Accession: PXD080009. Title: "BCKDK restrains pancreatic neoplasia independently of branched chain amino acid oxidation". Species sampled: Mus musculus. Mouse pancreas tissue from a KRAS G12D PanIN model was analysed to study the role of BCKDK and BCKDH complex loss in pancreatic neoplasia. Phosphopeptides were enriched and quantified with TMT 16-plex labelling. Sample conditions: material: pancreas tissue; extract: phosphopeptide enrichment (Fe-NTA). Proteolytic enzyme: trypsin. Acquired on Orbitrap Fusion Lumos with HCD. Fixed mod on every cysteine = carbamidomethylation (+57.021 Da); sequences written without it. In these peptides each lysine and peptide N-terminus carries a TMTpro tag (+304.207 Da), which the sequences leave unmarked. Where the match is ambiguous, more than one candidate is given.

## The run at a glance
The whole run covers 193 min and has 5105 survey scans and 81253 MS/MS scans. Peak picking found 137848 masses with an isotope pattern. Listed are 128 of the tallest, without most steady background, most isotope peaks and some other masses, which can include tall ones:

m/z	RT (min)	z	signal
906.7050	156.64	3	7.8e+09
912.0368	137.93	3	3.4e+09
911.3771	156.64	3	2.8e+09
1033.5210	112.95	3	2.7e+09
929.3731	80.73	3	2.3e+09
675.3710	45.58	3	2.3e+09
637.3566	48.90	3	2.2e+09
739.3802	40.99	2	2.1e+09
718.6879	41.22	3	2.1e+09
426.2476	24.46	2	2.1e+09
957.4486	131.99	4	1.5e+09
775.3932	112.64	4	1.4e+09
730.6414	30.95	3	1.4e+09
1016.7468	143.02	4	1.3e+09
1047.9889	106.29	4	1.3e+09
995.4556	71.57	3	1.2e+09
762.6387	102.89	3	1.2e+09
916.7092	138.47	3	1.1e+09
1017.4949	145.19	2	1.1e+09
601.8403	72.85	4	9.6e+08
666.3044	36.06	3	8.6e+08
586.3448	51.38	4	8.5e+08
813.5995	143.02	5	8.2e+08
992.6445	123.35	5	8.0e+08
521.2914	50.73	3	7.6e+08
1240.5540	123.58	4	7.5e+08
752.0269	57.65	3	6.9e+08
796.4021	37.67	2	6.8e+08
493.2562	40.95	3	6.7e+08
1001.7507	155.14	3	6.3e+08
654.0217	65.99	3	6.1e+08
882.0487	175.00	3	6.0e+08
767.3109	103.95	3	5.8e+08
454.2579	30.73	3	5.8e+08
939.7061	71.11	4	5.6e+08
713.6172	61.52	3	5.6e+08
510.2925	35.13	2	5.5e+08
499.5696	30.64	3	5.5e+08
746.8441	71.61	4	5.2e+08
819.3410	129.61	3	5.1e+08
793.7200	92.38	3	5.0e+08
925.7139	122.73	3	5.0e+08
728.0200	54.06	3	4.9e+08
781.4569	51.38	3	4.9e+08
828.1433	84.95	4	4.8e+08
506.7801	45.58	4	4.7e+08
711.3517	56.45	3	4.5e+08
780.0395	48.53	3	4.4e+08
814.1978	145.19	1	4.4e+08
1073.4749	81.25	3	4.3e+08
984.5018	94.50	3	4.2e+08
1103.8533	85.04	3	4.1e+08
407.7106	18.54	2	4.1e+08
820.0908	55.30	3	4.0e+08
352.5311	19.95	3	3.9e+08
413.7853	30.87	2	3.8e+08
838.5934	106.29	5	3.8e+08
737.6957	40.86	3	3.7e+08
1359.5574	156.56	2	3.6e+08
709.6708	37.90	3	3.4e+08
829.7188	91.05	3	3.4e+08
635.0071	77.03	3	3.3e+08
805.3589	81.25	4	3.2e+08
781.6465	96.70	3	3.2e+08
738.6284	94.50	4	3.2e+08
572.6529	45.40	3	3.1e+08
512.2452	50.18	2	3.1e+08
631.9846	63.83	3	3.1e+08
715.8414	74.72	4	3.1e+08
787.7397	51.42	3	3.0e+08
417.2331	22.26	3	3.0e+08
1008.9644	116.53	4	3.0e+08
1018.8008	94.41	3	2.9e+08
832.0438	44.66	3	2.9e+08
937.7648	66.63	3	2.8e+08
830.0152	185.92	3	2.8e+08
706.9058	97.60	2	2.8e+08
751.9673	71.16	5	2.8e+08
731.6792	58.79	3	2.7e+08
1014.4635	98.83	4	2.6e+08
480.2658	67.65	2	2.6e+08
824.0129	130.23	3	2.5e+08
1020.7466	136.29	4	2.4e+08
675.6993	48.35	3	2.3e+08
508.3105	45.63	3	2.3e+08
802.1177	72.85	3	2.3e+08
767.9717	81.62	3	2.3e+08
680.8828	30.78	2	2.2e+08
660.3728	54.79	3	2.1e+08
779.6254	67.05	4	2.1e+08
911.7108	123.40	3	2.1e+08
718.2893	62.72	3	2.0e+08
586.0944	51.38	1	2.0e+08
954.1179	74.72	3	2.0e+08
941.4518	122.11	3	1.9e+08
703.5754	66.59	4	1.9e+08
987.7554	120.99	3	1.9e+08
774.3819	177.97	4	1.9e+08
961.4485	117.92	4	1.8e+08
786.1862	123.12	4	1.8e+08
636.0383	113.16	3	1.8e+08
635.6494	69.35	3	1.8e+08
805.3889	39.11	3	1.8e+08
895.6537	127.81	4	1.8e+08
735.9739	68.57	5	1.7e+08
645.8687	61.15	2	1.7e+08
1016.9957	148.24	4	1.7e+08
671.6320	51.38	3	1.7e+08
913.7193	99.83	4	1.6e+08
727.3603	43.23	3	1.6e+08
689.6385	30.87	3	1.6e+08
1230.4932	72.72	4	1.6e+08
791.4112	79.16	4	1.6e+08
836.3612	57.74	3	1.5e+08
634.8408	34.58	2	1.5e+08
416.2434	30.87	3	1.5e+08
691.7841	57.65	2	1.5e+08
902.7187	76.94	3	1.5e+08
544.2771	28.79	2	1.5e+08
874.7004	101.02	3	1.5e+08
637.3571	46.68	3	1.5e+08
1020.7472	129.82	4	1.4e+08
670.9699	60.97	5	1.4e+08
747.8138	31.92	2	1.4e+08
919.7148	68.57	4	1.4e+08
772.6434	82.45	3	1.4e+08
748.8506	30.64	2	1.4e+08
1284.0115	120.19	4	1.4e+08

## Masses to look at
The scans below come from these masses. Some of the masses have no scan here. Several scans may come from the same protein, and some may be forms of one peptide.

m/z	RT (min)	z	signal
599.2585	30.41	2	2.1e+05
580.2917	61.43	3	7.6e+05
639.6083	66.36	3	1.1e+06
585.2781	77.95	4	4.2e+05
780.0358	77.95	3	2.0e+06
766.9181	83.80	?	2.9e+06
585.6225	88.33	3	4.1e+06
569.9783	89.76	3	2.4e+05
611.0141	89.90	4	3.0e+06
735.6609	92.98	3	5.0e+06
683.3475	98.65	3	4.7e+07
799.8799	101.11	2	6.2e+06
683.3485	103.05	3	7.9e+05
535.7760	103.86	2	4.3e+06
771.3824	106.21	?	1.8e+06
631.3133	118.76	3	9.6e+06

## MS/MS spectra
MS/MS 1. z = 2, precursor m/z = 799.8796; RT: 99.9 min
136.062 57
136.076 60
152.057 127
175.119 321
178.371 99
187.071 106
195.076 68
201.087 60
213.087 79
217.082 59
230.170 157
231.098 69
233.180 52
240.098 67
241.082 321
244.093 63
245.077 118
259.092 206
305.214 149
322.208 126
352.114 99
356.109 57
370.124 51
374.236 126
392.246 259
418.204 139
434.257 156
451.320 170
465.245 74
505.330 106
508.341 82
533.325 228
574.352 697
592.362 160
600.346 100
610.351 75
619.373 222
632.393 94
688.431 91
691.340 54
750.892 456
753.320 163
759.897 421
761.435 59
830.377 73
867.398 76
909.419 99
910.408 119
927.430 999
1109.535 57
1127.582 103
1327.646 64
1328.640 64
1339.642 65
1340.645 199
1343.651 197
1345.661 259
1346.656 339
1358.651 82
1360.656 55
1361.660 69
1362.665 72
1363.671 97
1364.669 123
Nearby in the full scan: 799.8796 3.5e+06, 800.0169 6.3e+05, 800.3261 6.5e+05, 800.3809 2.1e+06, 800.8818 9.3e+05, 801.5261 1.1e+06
Hits:
* SLS(+79.97)PPWEQDR [99%]
Matched peaks: 175.119 y1+, 418.204 y3+, 830.377 y6+, 927.430 y7+, 392.246 b1+, 505.330 b2+, 909.419 y7-H2O+, 910.408 y7-NH3+, 1109.535 y9-H3PO4+, 574.352 b3-H3PO4+, 750.892 parent-H3PO4++, 753.320 internal-PPWEQD, 305.214 intact tag

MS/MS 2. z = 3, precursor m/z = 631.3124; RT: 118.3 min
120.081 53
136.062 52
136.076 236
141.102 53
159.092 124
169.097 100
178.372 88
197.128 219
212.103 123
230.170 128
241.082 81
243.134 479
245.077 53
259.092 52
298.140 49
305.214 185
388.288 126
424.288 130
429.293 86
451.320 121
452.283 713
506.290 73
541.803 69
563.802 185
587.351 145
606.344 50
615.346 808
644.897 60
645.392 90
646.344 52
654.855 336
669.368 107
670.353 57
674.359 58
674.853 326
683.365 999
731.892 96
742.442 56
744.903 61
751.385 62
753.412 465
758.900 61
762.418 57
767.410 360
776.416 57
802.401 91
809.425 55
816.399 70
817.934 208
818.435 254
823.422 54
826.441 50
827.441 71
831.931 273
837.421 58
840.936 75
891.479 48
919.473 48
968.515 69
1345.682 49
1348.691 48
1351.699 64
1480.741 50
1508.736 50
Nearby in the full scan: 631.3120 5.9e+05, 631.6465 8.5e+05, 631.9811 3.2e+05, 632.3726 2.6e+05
Hits:
* FYPNSGRLS(+79.97)GPAEL [95%]
Matched peaks: 452.283 b1+, 615.346 b2+, 826.441 b4+, 563.802 b7++, 816.399 b12++, 243.134 y2-H2O+, 968.515 y10-H3PO4+, 654.855 b9-H3PO4++, 683.365 b10-H3PO4++, 731.892 b11-H3PO4++, 767.410 b12-H3PO4++, 831.931 b13-H3PO4++, 424.288 a1+, 587.351 a2+, 141.102 internal-PA-CO, 169.097 internal-PA, 212.103 internal-PN, 298.140 internal-PAE, 120.081 imm F, 136.076 imm Y, 305.214 intact tag

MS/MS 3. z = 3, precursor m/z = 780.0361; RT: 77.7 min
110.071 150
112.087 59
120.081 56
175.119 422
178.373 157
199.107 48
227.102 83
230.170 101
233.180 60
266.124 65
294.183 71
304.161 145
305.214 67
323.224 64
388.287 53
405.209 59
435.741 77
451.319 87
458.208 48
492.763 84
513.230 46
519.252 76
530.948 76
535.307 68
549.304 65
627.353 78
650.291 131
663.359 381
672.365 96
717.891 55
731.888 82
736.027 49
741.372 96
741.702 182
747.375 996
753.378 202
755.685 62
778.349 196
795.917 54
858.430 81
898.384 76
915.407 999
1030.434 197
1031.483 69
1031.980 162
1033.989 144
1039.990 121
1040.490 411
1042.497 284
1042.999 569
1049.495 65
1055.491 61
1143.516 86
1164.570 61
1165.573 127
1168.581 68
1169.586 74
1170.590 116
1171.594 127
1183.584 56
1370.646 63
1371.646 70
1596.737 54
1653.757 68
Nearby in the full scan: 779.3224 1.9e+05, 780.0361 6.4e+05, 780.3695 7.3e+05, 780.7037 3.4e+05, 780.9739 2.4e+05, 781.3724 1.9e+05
Hits:
* GS(+79.97)RGPENLLDHQMNTER [99%]
Matched peaks: 175.119 y1+, 304.161 y2+, 405.209 y3+, 519.252 y4+, 650.291 y5+, 778.349 y6+, 915.407 y7+, 458.208 y7++, 1030.434 y8+, 1143.516 y9+, 1370.646 y11+, 1596.737 y13+, 1653.757 y14+, 898.384 y7-NH3+, 294.183 b3-H3PO4++, 435.741 b6-H3PO4++, 492.763 b7-H3PO4++, 549.304 b8-H3PO4++, 663.359 b10-H3PO4++, 731.888 b11-H3PO4++, 795.917 b12-H3PO4++, 747.375 parent-H3PO4+++, 199.107 internal-PE-CO, 227.102 internal-PE, 266.124 internal-HQ, 110.071 imm H, 112.087 imm R-NH3, 305.214 intact tag, 1371.646 y11+ isotope

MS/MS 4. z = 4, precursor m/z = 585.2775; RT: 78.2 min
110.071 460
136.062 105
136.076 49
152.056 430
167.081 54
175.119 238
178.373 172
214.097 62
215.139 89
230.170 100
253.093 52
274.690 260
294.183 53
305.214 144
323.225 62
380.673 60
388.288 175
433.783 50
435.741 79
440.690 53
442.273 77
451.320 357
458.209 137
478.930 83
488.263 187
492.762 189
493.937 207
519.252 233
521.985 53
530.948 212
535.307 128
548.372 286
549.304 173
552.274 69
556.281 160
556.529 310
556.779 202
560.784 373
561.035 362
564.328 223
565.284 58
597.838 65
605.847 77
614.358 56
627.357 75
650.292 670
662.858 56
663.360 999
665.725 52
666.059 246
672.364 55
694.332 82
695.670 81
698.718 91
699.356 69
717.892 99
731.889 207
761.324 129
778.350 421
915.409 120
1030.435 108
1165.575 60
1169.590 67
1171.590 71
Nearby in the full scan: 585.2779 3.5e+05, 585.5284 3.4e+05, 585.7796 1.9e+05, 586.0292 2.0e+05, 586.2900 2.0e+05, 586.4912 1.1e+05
Same neutral mass as scan 3, in a different charge state. Shared peaks include that scan's y1+, y4+, y5+, y6+, y7+, y7++ and y8+.
Hits:
* GS(+79.97)RGPENLLDHQMNTER [99%]
Matched peaks: 175.119 y1+, 519.252 y4+, 650.292 y5+, 778.350 y6+, 915.409 y7+, 458.209 y7++, 1030.435 y8+, 761.324 y6-NH3+, 380.673 y6-H2O++, 294.183 b3-H3PO4++, 435.741 b6-H3PO4++, 492.762 b7-H3PO4++, 549.304 b8-H3PO4++, 605.847 b9-H3PO4++, 663.360 b10-H3PO4++, 731.889 b11-H3PO4++, 560.784 parent-H3PO4++++, 253.093 internal-DH, 110.071 imm H, 305.214 intact tag, 561.035 parent-H3PO4++++ isotope

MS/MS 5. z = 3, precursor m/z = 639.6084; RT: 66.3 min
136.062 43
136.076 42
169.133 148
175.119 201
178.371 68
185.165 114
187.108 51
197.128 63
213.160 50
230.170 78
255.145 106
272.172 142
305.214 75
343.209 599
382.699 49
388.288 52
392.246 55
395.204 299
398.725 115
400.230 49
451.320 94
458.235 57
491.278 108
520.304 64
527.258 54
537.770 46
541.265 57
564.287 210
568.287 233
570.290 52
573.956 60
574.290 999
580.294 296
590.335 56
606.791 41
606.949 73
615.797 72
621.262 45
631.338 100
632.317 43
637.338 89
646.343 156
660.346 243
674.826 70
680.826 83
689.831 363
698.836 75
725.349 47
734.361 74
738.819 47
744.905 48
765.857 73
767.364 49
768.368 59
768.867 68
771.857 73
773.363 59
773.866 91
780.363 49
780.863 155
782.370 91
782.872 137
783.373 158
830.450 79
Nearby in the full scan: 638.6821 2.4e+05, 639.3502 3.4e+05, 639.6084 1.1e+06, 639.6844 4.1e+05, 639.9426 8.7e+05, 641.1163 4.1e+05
Hits:
* GESS(+79.97)YDRLS(+79.97)DAPR [75%]
* GES(+79.97)SYDRLS(+79.97)DAPR [25%]
The doubt is over which residue is modified.
Matched peaks for the leading candidate: 175.119 y1+, 272.172 y2+, 343.209 y3+, 458.235 y4+, 491.278 b2+, 255.145 y2-NH3+, 527.258 y5-H3PO4+, 398.725 y7-H3PO4++, 537.770 y9-H3PO4++, 541.265 b7-H3PO4++, 738.819 b10-H3PO4++, 606.949 parent-H3PO4+++, 136.076 imm Y, 305.214 intact tag

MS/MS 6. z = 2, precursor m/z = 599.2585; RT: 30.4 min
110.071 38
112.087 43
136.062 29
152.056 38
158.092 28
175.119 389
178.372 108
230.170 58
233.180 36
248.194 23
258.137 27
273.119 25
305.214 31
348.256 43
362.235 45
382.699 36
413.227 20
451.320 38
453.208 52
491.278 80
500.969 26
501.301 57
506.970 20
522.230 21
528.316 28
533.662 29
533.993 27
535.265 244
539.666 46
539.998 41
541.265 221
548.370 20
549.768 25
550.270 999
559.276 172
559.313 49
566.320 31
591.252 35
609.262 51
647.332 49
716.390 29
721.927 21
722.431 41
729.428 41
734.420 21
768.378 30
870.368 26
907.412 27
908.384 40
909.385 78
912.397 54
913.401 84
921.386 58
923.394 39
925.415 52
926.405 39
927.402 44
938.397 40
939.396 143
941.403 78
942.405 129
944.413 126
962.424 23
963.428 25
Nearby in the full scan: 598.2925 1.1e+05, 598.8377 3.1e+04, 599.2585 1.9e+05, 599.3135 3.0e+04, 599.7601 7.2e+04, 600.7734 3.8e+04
Hits:
* GESS(+79.97)YDR [85%]
* GES(+79.97)SYDR [15%]
The doubt is over which residue is modified.
Matched peaks for the leading candidate: 175.119 y1+, 453.208 y3+, 362.235 b1+, 491.278 b2+, 158.092 y1-NH3+, 273.119 y2-NH3+, 522.230 y4-H3PO4+, 609.262 y5-H3PO4+, 647.332 b4-H3PO4+, 925.415 b6-H3PO4+, 550.270 parent-H3PO4++, 112.087 imm R-NH3, 305.214 intact tag

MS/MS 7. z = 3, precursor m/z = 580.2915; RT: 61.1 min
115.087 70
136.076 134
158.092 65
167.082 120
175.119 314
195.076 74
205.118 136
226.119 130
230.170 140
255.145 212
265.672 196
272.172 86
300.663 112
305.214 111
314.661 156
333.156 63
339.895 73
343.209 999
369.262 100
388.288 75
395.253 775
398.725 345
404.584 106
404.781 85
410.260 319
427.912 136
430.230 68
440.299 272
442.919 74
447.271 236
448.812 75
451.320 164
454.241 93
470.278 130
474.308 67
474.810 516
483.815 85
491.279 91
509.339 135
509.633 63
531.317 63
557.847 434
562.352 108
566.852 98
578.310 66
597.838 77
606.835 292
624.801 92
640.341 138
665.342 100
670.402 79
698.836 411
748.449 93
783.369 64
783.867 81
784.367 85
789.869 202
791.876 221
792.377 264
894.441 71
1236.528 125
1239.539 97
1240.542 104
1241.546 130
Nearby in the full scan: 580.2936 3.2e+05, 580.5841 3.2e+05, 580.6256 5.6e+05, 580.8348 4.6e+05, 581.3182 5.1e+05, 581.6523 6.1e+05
Hits:
* GESSYDRLS(-18.01)DAPR [80%]
* GESSYDRLSD(-18.01)APR [5%]
The doubt is over which residue is modified.
Matched peaks for the leading candidate: 175.119 y1+, 272.172 y2+, 343.209 y3+, 640.341 y6+, 398.725 y7++, 624.801 y11++, 491.279 b2+, 578.310 b3+, 665.342 b4+, 698.836 b10++, 158.092 y1-NH3+, 255.145 y2-NH3+, 894.441 y8-NH3+, 454.241 internal-DRLS(-18.01), 136.076 imm Y, 305.214 intact tag

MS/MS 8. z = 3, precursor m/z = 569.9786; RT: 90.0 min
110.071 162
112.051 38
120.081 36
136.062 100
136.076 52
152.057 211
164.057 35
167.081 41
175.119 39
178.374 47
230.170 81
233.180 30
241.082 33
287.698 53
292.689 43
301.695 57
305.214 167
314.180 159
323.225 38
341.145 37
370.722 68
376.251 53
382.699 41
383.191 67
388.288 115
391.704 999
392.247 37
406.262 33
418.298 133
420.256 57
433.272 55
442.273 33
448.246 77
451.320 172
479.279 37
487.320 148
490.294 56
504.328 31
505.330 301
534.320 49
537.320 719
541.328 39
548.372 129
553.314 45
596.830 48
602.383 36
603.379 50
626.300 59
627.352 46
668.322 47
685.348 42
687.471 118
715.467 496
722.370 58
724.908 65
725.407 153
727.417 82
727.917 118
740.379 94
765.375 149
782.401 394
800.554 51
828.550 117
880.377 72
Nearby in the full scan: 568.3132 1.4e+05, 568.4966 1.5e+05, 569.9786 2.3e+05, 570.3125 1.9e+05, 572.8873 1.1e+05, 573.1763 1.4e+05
Hits:
* LSPLLPGGGGRGS(+79.97)R [99%]
Matched peaks: 175.119 y1+, 880.377 y9+, 418.298 b1+, 505.330 b2+, 602.383 b3+, 715.467 b4+, 828.550 b5+, 685.348 y8-H3PO4+, 782.401 y9-H3PO4+, 391.704 y9-H3PO4++, 448.246 y10-H3PO4++, 553.314 y12-H3PO4++, 596.830 y13-H3PO4++, 487.320 b2-H2O+, 687.471 a4+, 800.554 a5+, 537.320 parent-H3PO4+++, 305.214 intact tag

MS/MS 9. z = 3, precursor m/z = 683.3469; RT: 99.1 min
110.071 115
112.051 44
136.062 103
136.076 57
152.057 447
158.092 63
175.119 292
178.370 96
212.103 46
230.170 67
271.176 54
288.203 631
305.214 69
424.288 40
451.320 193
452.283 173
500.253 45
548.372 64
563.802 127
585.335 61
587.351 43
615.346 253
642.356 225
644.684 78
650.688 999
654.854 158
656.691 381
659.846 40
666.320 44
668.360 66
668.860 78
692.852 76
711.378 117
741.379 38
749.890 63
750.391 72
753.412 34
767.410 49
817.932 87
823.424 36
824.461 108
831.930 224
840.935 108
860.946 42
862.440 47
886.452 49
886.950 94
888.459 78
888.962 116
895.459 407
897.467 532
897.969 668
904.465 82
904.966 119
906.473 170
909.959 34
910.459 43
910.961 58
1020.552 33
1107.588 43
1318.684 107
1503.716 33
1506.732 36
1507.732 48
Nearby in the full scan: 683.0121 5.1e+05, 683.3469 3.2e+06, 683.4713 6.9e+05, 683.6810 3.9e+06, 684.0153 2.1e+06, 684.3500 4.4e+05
Relative to scan 2, this peptide measures about 156.10 Da heavier. Recurring here: that scan's b1+, b2+ and b7++.
Hits:
* FYPNSGRLS(+79.97)GPAELR [99%]
Matched peaks: 175.119 y1+, 288.203 y2+, 585.335 y5+, 642.356 y6+, 452.283 b1+, 615.346 b2+, 563.802 b7++, 158.092 y1-NH3+, 271.176 y2-NH3+, 711.378 y7-H3PO4+, 824.461 y8-H3PO4+, 668.360 y13-H3PO4++, 749.890 y14-H3PO4++, 895.459 b5-H2O+, 654.854 b9-H3PO4++, 767.410 b12-H3PO4++, 831.930 b13-H3PO4++, 424.288 a1+, 587.351 a2+, 650.688 parent-H3PO4+++, 212.103 internal-PN, 136.076 imm Y, 305.214 intact tag, 668.860 y13-H3PO4++ isotope, 750.391 y14-H3PO4++ isotope

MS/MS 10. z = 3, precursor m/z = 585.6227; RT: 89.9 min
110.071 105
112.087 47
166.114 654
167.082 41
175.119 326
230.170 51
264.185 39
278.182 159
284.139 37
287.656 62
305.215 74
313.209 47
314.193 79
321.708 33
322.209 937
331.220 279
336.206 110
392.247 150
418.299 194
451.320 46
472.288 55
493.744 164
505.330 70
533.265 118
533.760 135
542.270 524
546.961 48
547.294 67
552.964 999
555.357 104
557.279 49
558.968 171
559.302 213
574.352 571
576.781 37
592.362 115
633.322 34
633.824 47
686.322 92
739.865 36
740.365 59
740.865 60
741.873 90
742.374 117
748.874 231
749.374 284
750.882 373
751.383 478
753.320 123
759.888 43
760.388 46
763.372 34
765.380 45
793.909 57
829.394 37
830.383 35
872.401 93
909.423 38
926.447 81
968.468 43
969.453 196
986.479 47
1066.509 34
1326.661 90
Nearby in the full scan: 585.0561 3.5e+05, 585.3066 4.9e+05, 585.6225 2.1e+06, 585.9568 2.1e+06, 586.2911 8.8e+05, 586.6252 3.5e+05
Relative to scan 1, this peptide measures about 156.10 Da heavier. The peaks in common include that scan's b1+, b2+ and y1+. Moved by the same mass: that scan's y6+ to 986.479 (y7+ here).
Hits:
* SLS(+79.97)PPWEQDRR [99%]
Matched peaks: 175.119 y1+, 331.220 y2+, 166.114 y2++, 287.656 y4++, 986.479 y7+, 493.744 y7++, 542.270 y8++, 392.247 b1+, 505.330 b2+, 313.209 y2-H2O+, 314.193 y2-NH3+, 557.279 y4-NH3+, 686.322 y5-NH3+, 872.401 y6-NH3+, 968.468 y7-H2O+, 969.453 y7-NH3+, 1066.509 y8-NH3+, 533.265 y8-H2O++, 533.760 y8-NH3++, 576.781 y9-H3PO4++, 633.322 y10-H3PO4++, 574.352 b3-H3PO4+, 1326.661 b9-H3PO4+, 552.964 parent-H3PO4+++, 284.139 internal-PW, 753.320 internal-PPWEQD, 112.087 imm R-NH3, 305.215 intact tag, 633.824 y10-H3PO4++ isotope

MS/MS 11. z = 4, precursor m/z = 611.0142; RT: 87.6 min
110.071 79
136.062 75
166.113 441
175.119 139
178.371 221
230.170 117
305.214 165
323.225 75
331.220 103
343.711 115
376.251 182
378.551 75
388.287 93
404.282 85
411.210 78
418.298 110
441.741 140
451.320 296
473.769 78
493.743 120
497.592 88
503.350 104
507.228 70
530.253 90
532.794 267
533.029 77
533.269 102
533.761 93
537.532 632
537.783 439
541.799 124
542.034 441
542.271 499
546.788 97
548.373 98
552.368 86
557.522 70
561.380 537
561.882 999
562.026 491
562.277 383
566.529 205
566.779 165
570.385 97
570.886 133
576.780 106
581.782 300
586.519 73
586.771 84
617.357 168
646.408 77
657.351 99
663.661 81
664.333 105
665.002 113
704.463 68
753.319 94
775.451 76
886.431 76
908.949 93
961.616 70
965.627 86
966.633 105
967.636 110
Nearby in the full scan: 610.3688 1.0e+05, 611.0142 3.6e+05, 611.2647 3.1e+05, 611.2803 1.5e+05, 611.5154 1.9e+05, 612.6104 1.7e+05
Compared with scan 10, the neutral mass is about 686.18 Da heavier. The peaks in common include scan 10's y1+, y2+, y2++, y7++ and y8++.
Hits:
* APS(+79.97)DRS(+79.97)LS(+79.97)PPWEQDRR [80%]
Matched peaks: 175.119 y1+, 331.220 y2+, 166.113 y2++, 493.743 y7++, 542.271 y8++, 376.251 b1+, 533.269 y8-H2O++, 533.761 y8-NH3++, 576.780 y9-H3PO4++, 657.351 b4-H3PO4+, 586.519 parent-H3PO4++++, 305.214 intact tag, 586.771 parent-H3PO4++++ isotope

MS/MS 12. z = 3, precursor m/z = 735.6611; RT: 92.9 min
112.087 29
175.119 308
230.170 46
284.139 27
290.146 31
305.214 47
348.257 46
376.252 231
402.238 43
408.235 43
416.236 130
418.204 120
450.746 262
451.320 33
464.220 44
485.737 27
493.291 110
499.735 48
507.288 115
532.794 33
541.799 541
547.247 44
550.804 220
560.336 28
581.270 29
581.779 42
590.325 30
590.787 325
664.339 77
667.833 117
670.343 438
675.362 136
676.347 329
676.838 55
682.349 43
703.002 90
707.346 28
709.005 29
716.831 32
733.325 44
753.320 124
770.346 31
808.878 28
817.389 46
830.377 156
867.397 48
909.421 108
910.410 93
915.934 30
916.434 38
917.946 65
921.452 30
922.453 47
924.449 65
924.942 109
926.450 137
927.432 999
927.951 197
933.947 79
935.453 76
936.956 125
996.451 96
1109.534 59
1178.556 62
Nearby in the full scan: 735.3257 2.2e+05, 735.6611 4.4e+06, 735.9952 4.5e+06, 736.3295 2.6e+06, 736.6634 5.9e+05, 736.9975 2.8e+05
Against scan 1, this peptide measures about 606.22 Da heavier. Shared peaks include that scan's y1+, y3+, y6+ and y7+.
Hits:
* APSDRS(+79.97)LS(+79.97)PPWEQDR [99%]
Matched peaks: 175.119 y1+, 290.146 y2+, 418.204 y3+, 547.247 y4+, 733.325 y5+, 830.377 y6+, 927.432 y7+, 464.220 y7++, 376.252 b1+, 560.336 b3+, 675.362 b4+, 416.236 b5++, 499.735 b6++, 909.421 y7-H2O+, 910.410 y7-NH3+, 996.451 y8-H3PO4+, 1109.534 y9-H3PO4+, 450.746 b6-H3PO4++, 507.288 b7-H3PO4++, 590.787 b8-H3PO4++, 348.257 a1+, 703.002 parent-H3PO4+++, 284.139 internal-PW, 753.320 internal-PPWEQD, 112.087 imm R-NH3, 305.214 intact tag

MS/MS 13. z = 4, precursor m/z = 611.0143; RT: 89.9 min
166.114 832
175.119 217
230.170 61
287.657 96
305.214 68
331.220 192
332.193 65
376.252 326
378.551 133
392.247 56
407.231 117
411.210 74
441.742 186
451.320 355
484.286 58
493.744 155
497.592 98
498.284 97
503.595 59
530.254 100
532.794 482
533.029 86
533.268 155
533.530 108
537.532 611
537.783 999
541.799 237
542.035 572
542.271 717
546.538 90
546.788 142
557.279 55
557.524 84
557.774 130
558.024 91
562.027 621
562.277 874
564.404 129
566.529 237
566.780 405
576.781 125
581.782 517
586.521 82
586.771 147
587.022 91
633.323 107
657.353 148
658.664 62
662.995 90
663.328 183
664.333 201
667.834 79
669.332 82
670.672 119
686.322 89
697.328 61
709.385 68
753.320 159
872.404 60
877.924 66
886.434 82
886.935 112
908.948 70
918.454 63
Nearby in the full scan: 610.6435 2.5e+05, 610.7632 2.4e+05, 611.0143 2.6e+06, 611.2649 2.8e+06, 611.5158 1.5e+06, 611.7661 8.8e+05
Relative to scan 10, this peptide measures about 686.18 Da heavier. Shared peaks include scan 10's y1+, y2+, y2++, y4++, y7++ and y8++.
Hits:
* APS(+79.97)DRS(+79.97)LS(+79.97)PPWEQDRR [95%]
Matched peaks: 175.119 y1+, 331.220 y2+, 166.114 y2++, 287.657 y4++, 493.744 y7++, 542.271 y8++, 376.252 b1+, 557.279 y4-NH3+, 686.322 y5-NH3+, 872.404 y6-NH3+, 533.268 y8-H2O++, 576.781 y9-H3PO4++, 633.323 y10-H3PO4++, 657.353 b4-H3PO4+, 407.231 b5-H3PO4++, 586.521 parent-H3PO4++++, 753.320 internal-PPWEQD, 305.214 intact tag, 586.771 parent-H3PO4++++ isotope, 587.022 parent-H3PO4++++ 2nd isotope

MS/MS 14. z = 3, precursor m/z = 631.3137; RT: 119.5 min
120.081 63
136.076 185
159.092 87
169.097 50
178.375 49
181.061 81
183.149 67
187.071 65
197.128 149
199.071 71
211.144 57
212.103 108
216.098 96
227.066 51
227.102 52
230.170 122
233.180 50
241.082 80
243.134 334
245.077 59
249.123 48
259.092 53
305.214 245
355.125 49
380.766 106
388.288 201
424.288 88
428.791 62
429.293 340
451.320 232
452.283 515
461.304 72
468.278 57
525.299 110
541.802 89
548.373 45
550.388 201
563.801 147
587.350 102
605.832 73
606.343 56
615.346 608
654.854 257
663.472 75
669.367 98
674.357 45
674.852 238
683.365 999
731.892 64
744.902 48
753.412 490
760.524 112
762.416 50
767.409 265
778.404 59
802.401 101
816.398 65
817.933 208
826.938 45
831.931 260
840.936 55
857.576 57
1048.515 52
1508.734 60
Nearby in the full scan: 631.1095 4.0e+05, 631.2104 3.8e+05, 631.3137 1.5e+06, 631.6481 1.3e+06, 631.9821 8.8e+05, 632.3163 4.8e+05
Same precursor as scan 2. The peaks in common include scan 2's b1+, b2+, b7++ and b12++.
Hits:
* FYPNSGRLS(+79.97)GPAEL [95%]
Matched peaks: 452.283 b1+, 615.346 b2+, 563.801 b7++, 816.398 b12++, 243.134 y2-H2O+, 654.854 b9-H3PO4++, 683.365 b10-H3PO4++, 731.892 b11-H3PO4++, 767.409 b12-H3PO4++, 831.931 b13-H3PO4++, 424.288 a1+, 587.350 a2+, 169.097 internal-PA, 212.103 internal-PN, 120.081 imm F, 136.076 imm Y, 305.214 intact tag

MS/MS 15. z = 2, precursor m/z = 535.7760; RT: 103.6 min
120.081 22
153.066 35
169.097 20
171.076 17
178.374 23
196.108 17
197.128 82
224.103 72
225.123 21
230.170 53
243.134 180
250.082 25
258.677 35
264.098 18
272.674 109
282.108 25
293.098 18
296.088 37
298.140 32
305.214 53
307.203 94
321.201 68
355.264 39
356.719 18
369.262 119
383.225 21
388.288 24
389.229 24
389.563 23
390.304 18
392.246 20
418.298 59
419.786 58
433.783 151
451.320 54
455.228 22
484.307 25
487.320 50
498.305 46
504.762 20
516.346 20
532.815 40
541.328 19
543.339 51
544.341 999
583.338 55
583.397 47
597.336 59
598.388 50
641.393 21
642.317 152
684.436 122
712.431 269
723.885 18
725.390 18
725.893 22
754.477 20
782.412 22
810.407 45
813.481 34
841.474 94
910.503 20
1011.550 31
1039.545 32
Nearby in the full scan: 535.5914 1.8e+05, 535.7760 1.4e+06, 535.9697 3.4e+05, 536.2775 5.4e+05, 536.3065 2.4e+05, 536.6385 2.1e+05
Hits:
* LS(+79.97)GPAEL [99%]
Matched peaks: 418.298 b1+, 642.317 b3+, 810.407 b5+, 243.134 y2-H2O+, 487.320 b2-H3PO4+, 544.341 b3-H3PO4+, 641.393 b4-H3PO4+, 712.431 b5-H3PO4+, 841.474 b6-H3PO4+, 390.304 a1+, 782.412 a5+, 169.097 internal-PA, 298.140 internal-PAE, 305.214 intact tag

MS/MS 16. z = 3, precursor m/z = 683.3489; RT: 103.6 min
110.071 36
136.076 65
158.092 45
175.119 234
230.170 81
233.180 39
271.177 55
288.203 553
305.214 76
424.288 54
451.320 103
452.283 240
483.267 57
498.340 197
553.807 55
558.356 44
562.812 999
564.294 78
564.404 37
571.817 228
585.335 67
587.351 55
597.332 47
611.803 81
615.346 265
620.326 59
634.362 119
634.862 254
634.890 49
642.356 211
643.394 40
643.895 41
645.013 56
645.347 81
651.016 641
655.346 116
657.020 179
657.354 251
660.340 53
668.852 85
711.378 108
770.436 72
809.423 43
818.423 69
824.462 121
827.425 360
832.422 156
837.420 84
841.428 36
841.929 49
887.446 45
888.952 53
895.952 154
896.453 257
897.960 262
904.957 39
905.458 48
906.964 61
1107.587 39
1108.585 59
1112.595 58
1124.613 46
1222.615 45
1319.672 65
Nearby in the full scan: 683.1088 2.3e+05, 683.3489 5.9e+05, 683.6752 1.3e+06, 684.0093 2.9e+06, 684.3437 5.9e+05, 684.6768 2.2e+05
The same precursor as scan 9, but 4 min later. The peaks in common include scan 9's b1+, b2+, y1+, y2+, y5+ and y6+.
Hits:
* FYPNSGRLS(+79.97)GPAELR [95%]
Matched peaks: 175.119 y1+, 288.203 y2+, 585.335 y5+, 642.356 y6+, 611.803 y11++, 452.283 b1+, 615.346 b2+, 158.092 y1-NH3+, 271.177 y2-NH3+, 711.378 y7-H3PO4+, 824.462 y8-H3PO4+, 1124.613 y11-H3PO4+, 562.812 y11-H3PO4++, 597.332 b2-H2O+, 809.423 b4-NH3+, 896.453 b5-NH3+, 1108.585 b7-H2O+, 424.288 a1+, 587.351 a2+, 136.076 imm Y, 305.214 intact tag

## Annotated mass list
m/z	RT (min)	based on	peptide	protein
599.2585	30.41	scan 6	GESS(+79.97)YDR (site uncertain)	Mia2
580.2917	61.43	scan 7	GESSYDRLS(-18.01)DAPR (site uncertain)	Mia2
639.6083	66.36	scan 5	GESS(+79.97)YDRLS(+79.97)DAPR (site uncertain)	Mia2
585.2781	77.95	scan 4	GS(+79.97)RGPENLLDHQMNTER	Mia2
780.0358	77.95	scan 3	GS(+79.97)RGPENLLDHQMNTER	Mia2
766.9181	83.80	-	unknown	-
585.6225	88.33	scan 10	SLS(+79.97)PPWEQDRR	Mia2
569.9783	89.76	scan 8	LSPLLPGGGGRGS(+79.97)R	Mia2
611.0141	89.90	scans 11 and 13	APS(+79.97)DRS(+79.97)LS(+79.97)PPWEQDRR	Mia2
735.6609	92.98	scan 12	APSDRS(+79.97)LS(+79.97)PPWEQDR	Mia2
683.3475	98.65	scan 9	FYPNSGRLS(+79.97)GPAELR	Mia2
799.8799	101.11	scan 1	SLS(+79.97)PPWEQDR	Mia2
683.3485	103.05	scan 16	FYPNSGRLS(+79.97)GPAELR	Mia2
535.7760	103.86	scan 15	LS(+79.97)GPAEL	Mia2
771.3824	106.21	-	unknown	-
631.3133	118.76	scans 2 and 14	FYPNSGRLS(+79.97)GPAEL	Mia2

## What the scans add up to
- Scans 1, 2, 3, 4, 5, 6, 7, 8, 9, 10, 12, 13, 14, 15 and 16: 11 peptides of Melanoma inhibitory activity protein 2 (Mia2, Q91ZV0). These scans cover residues 1142-1198 and 1220-1234 of its 1396 residues. Scan 11 may belong here too.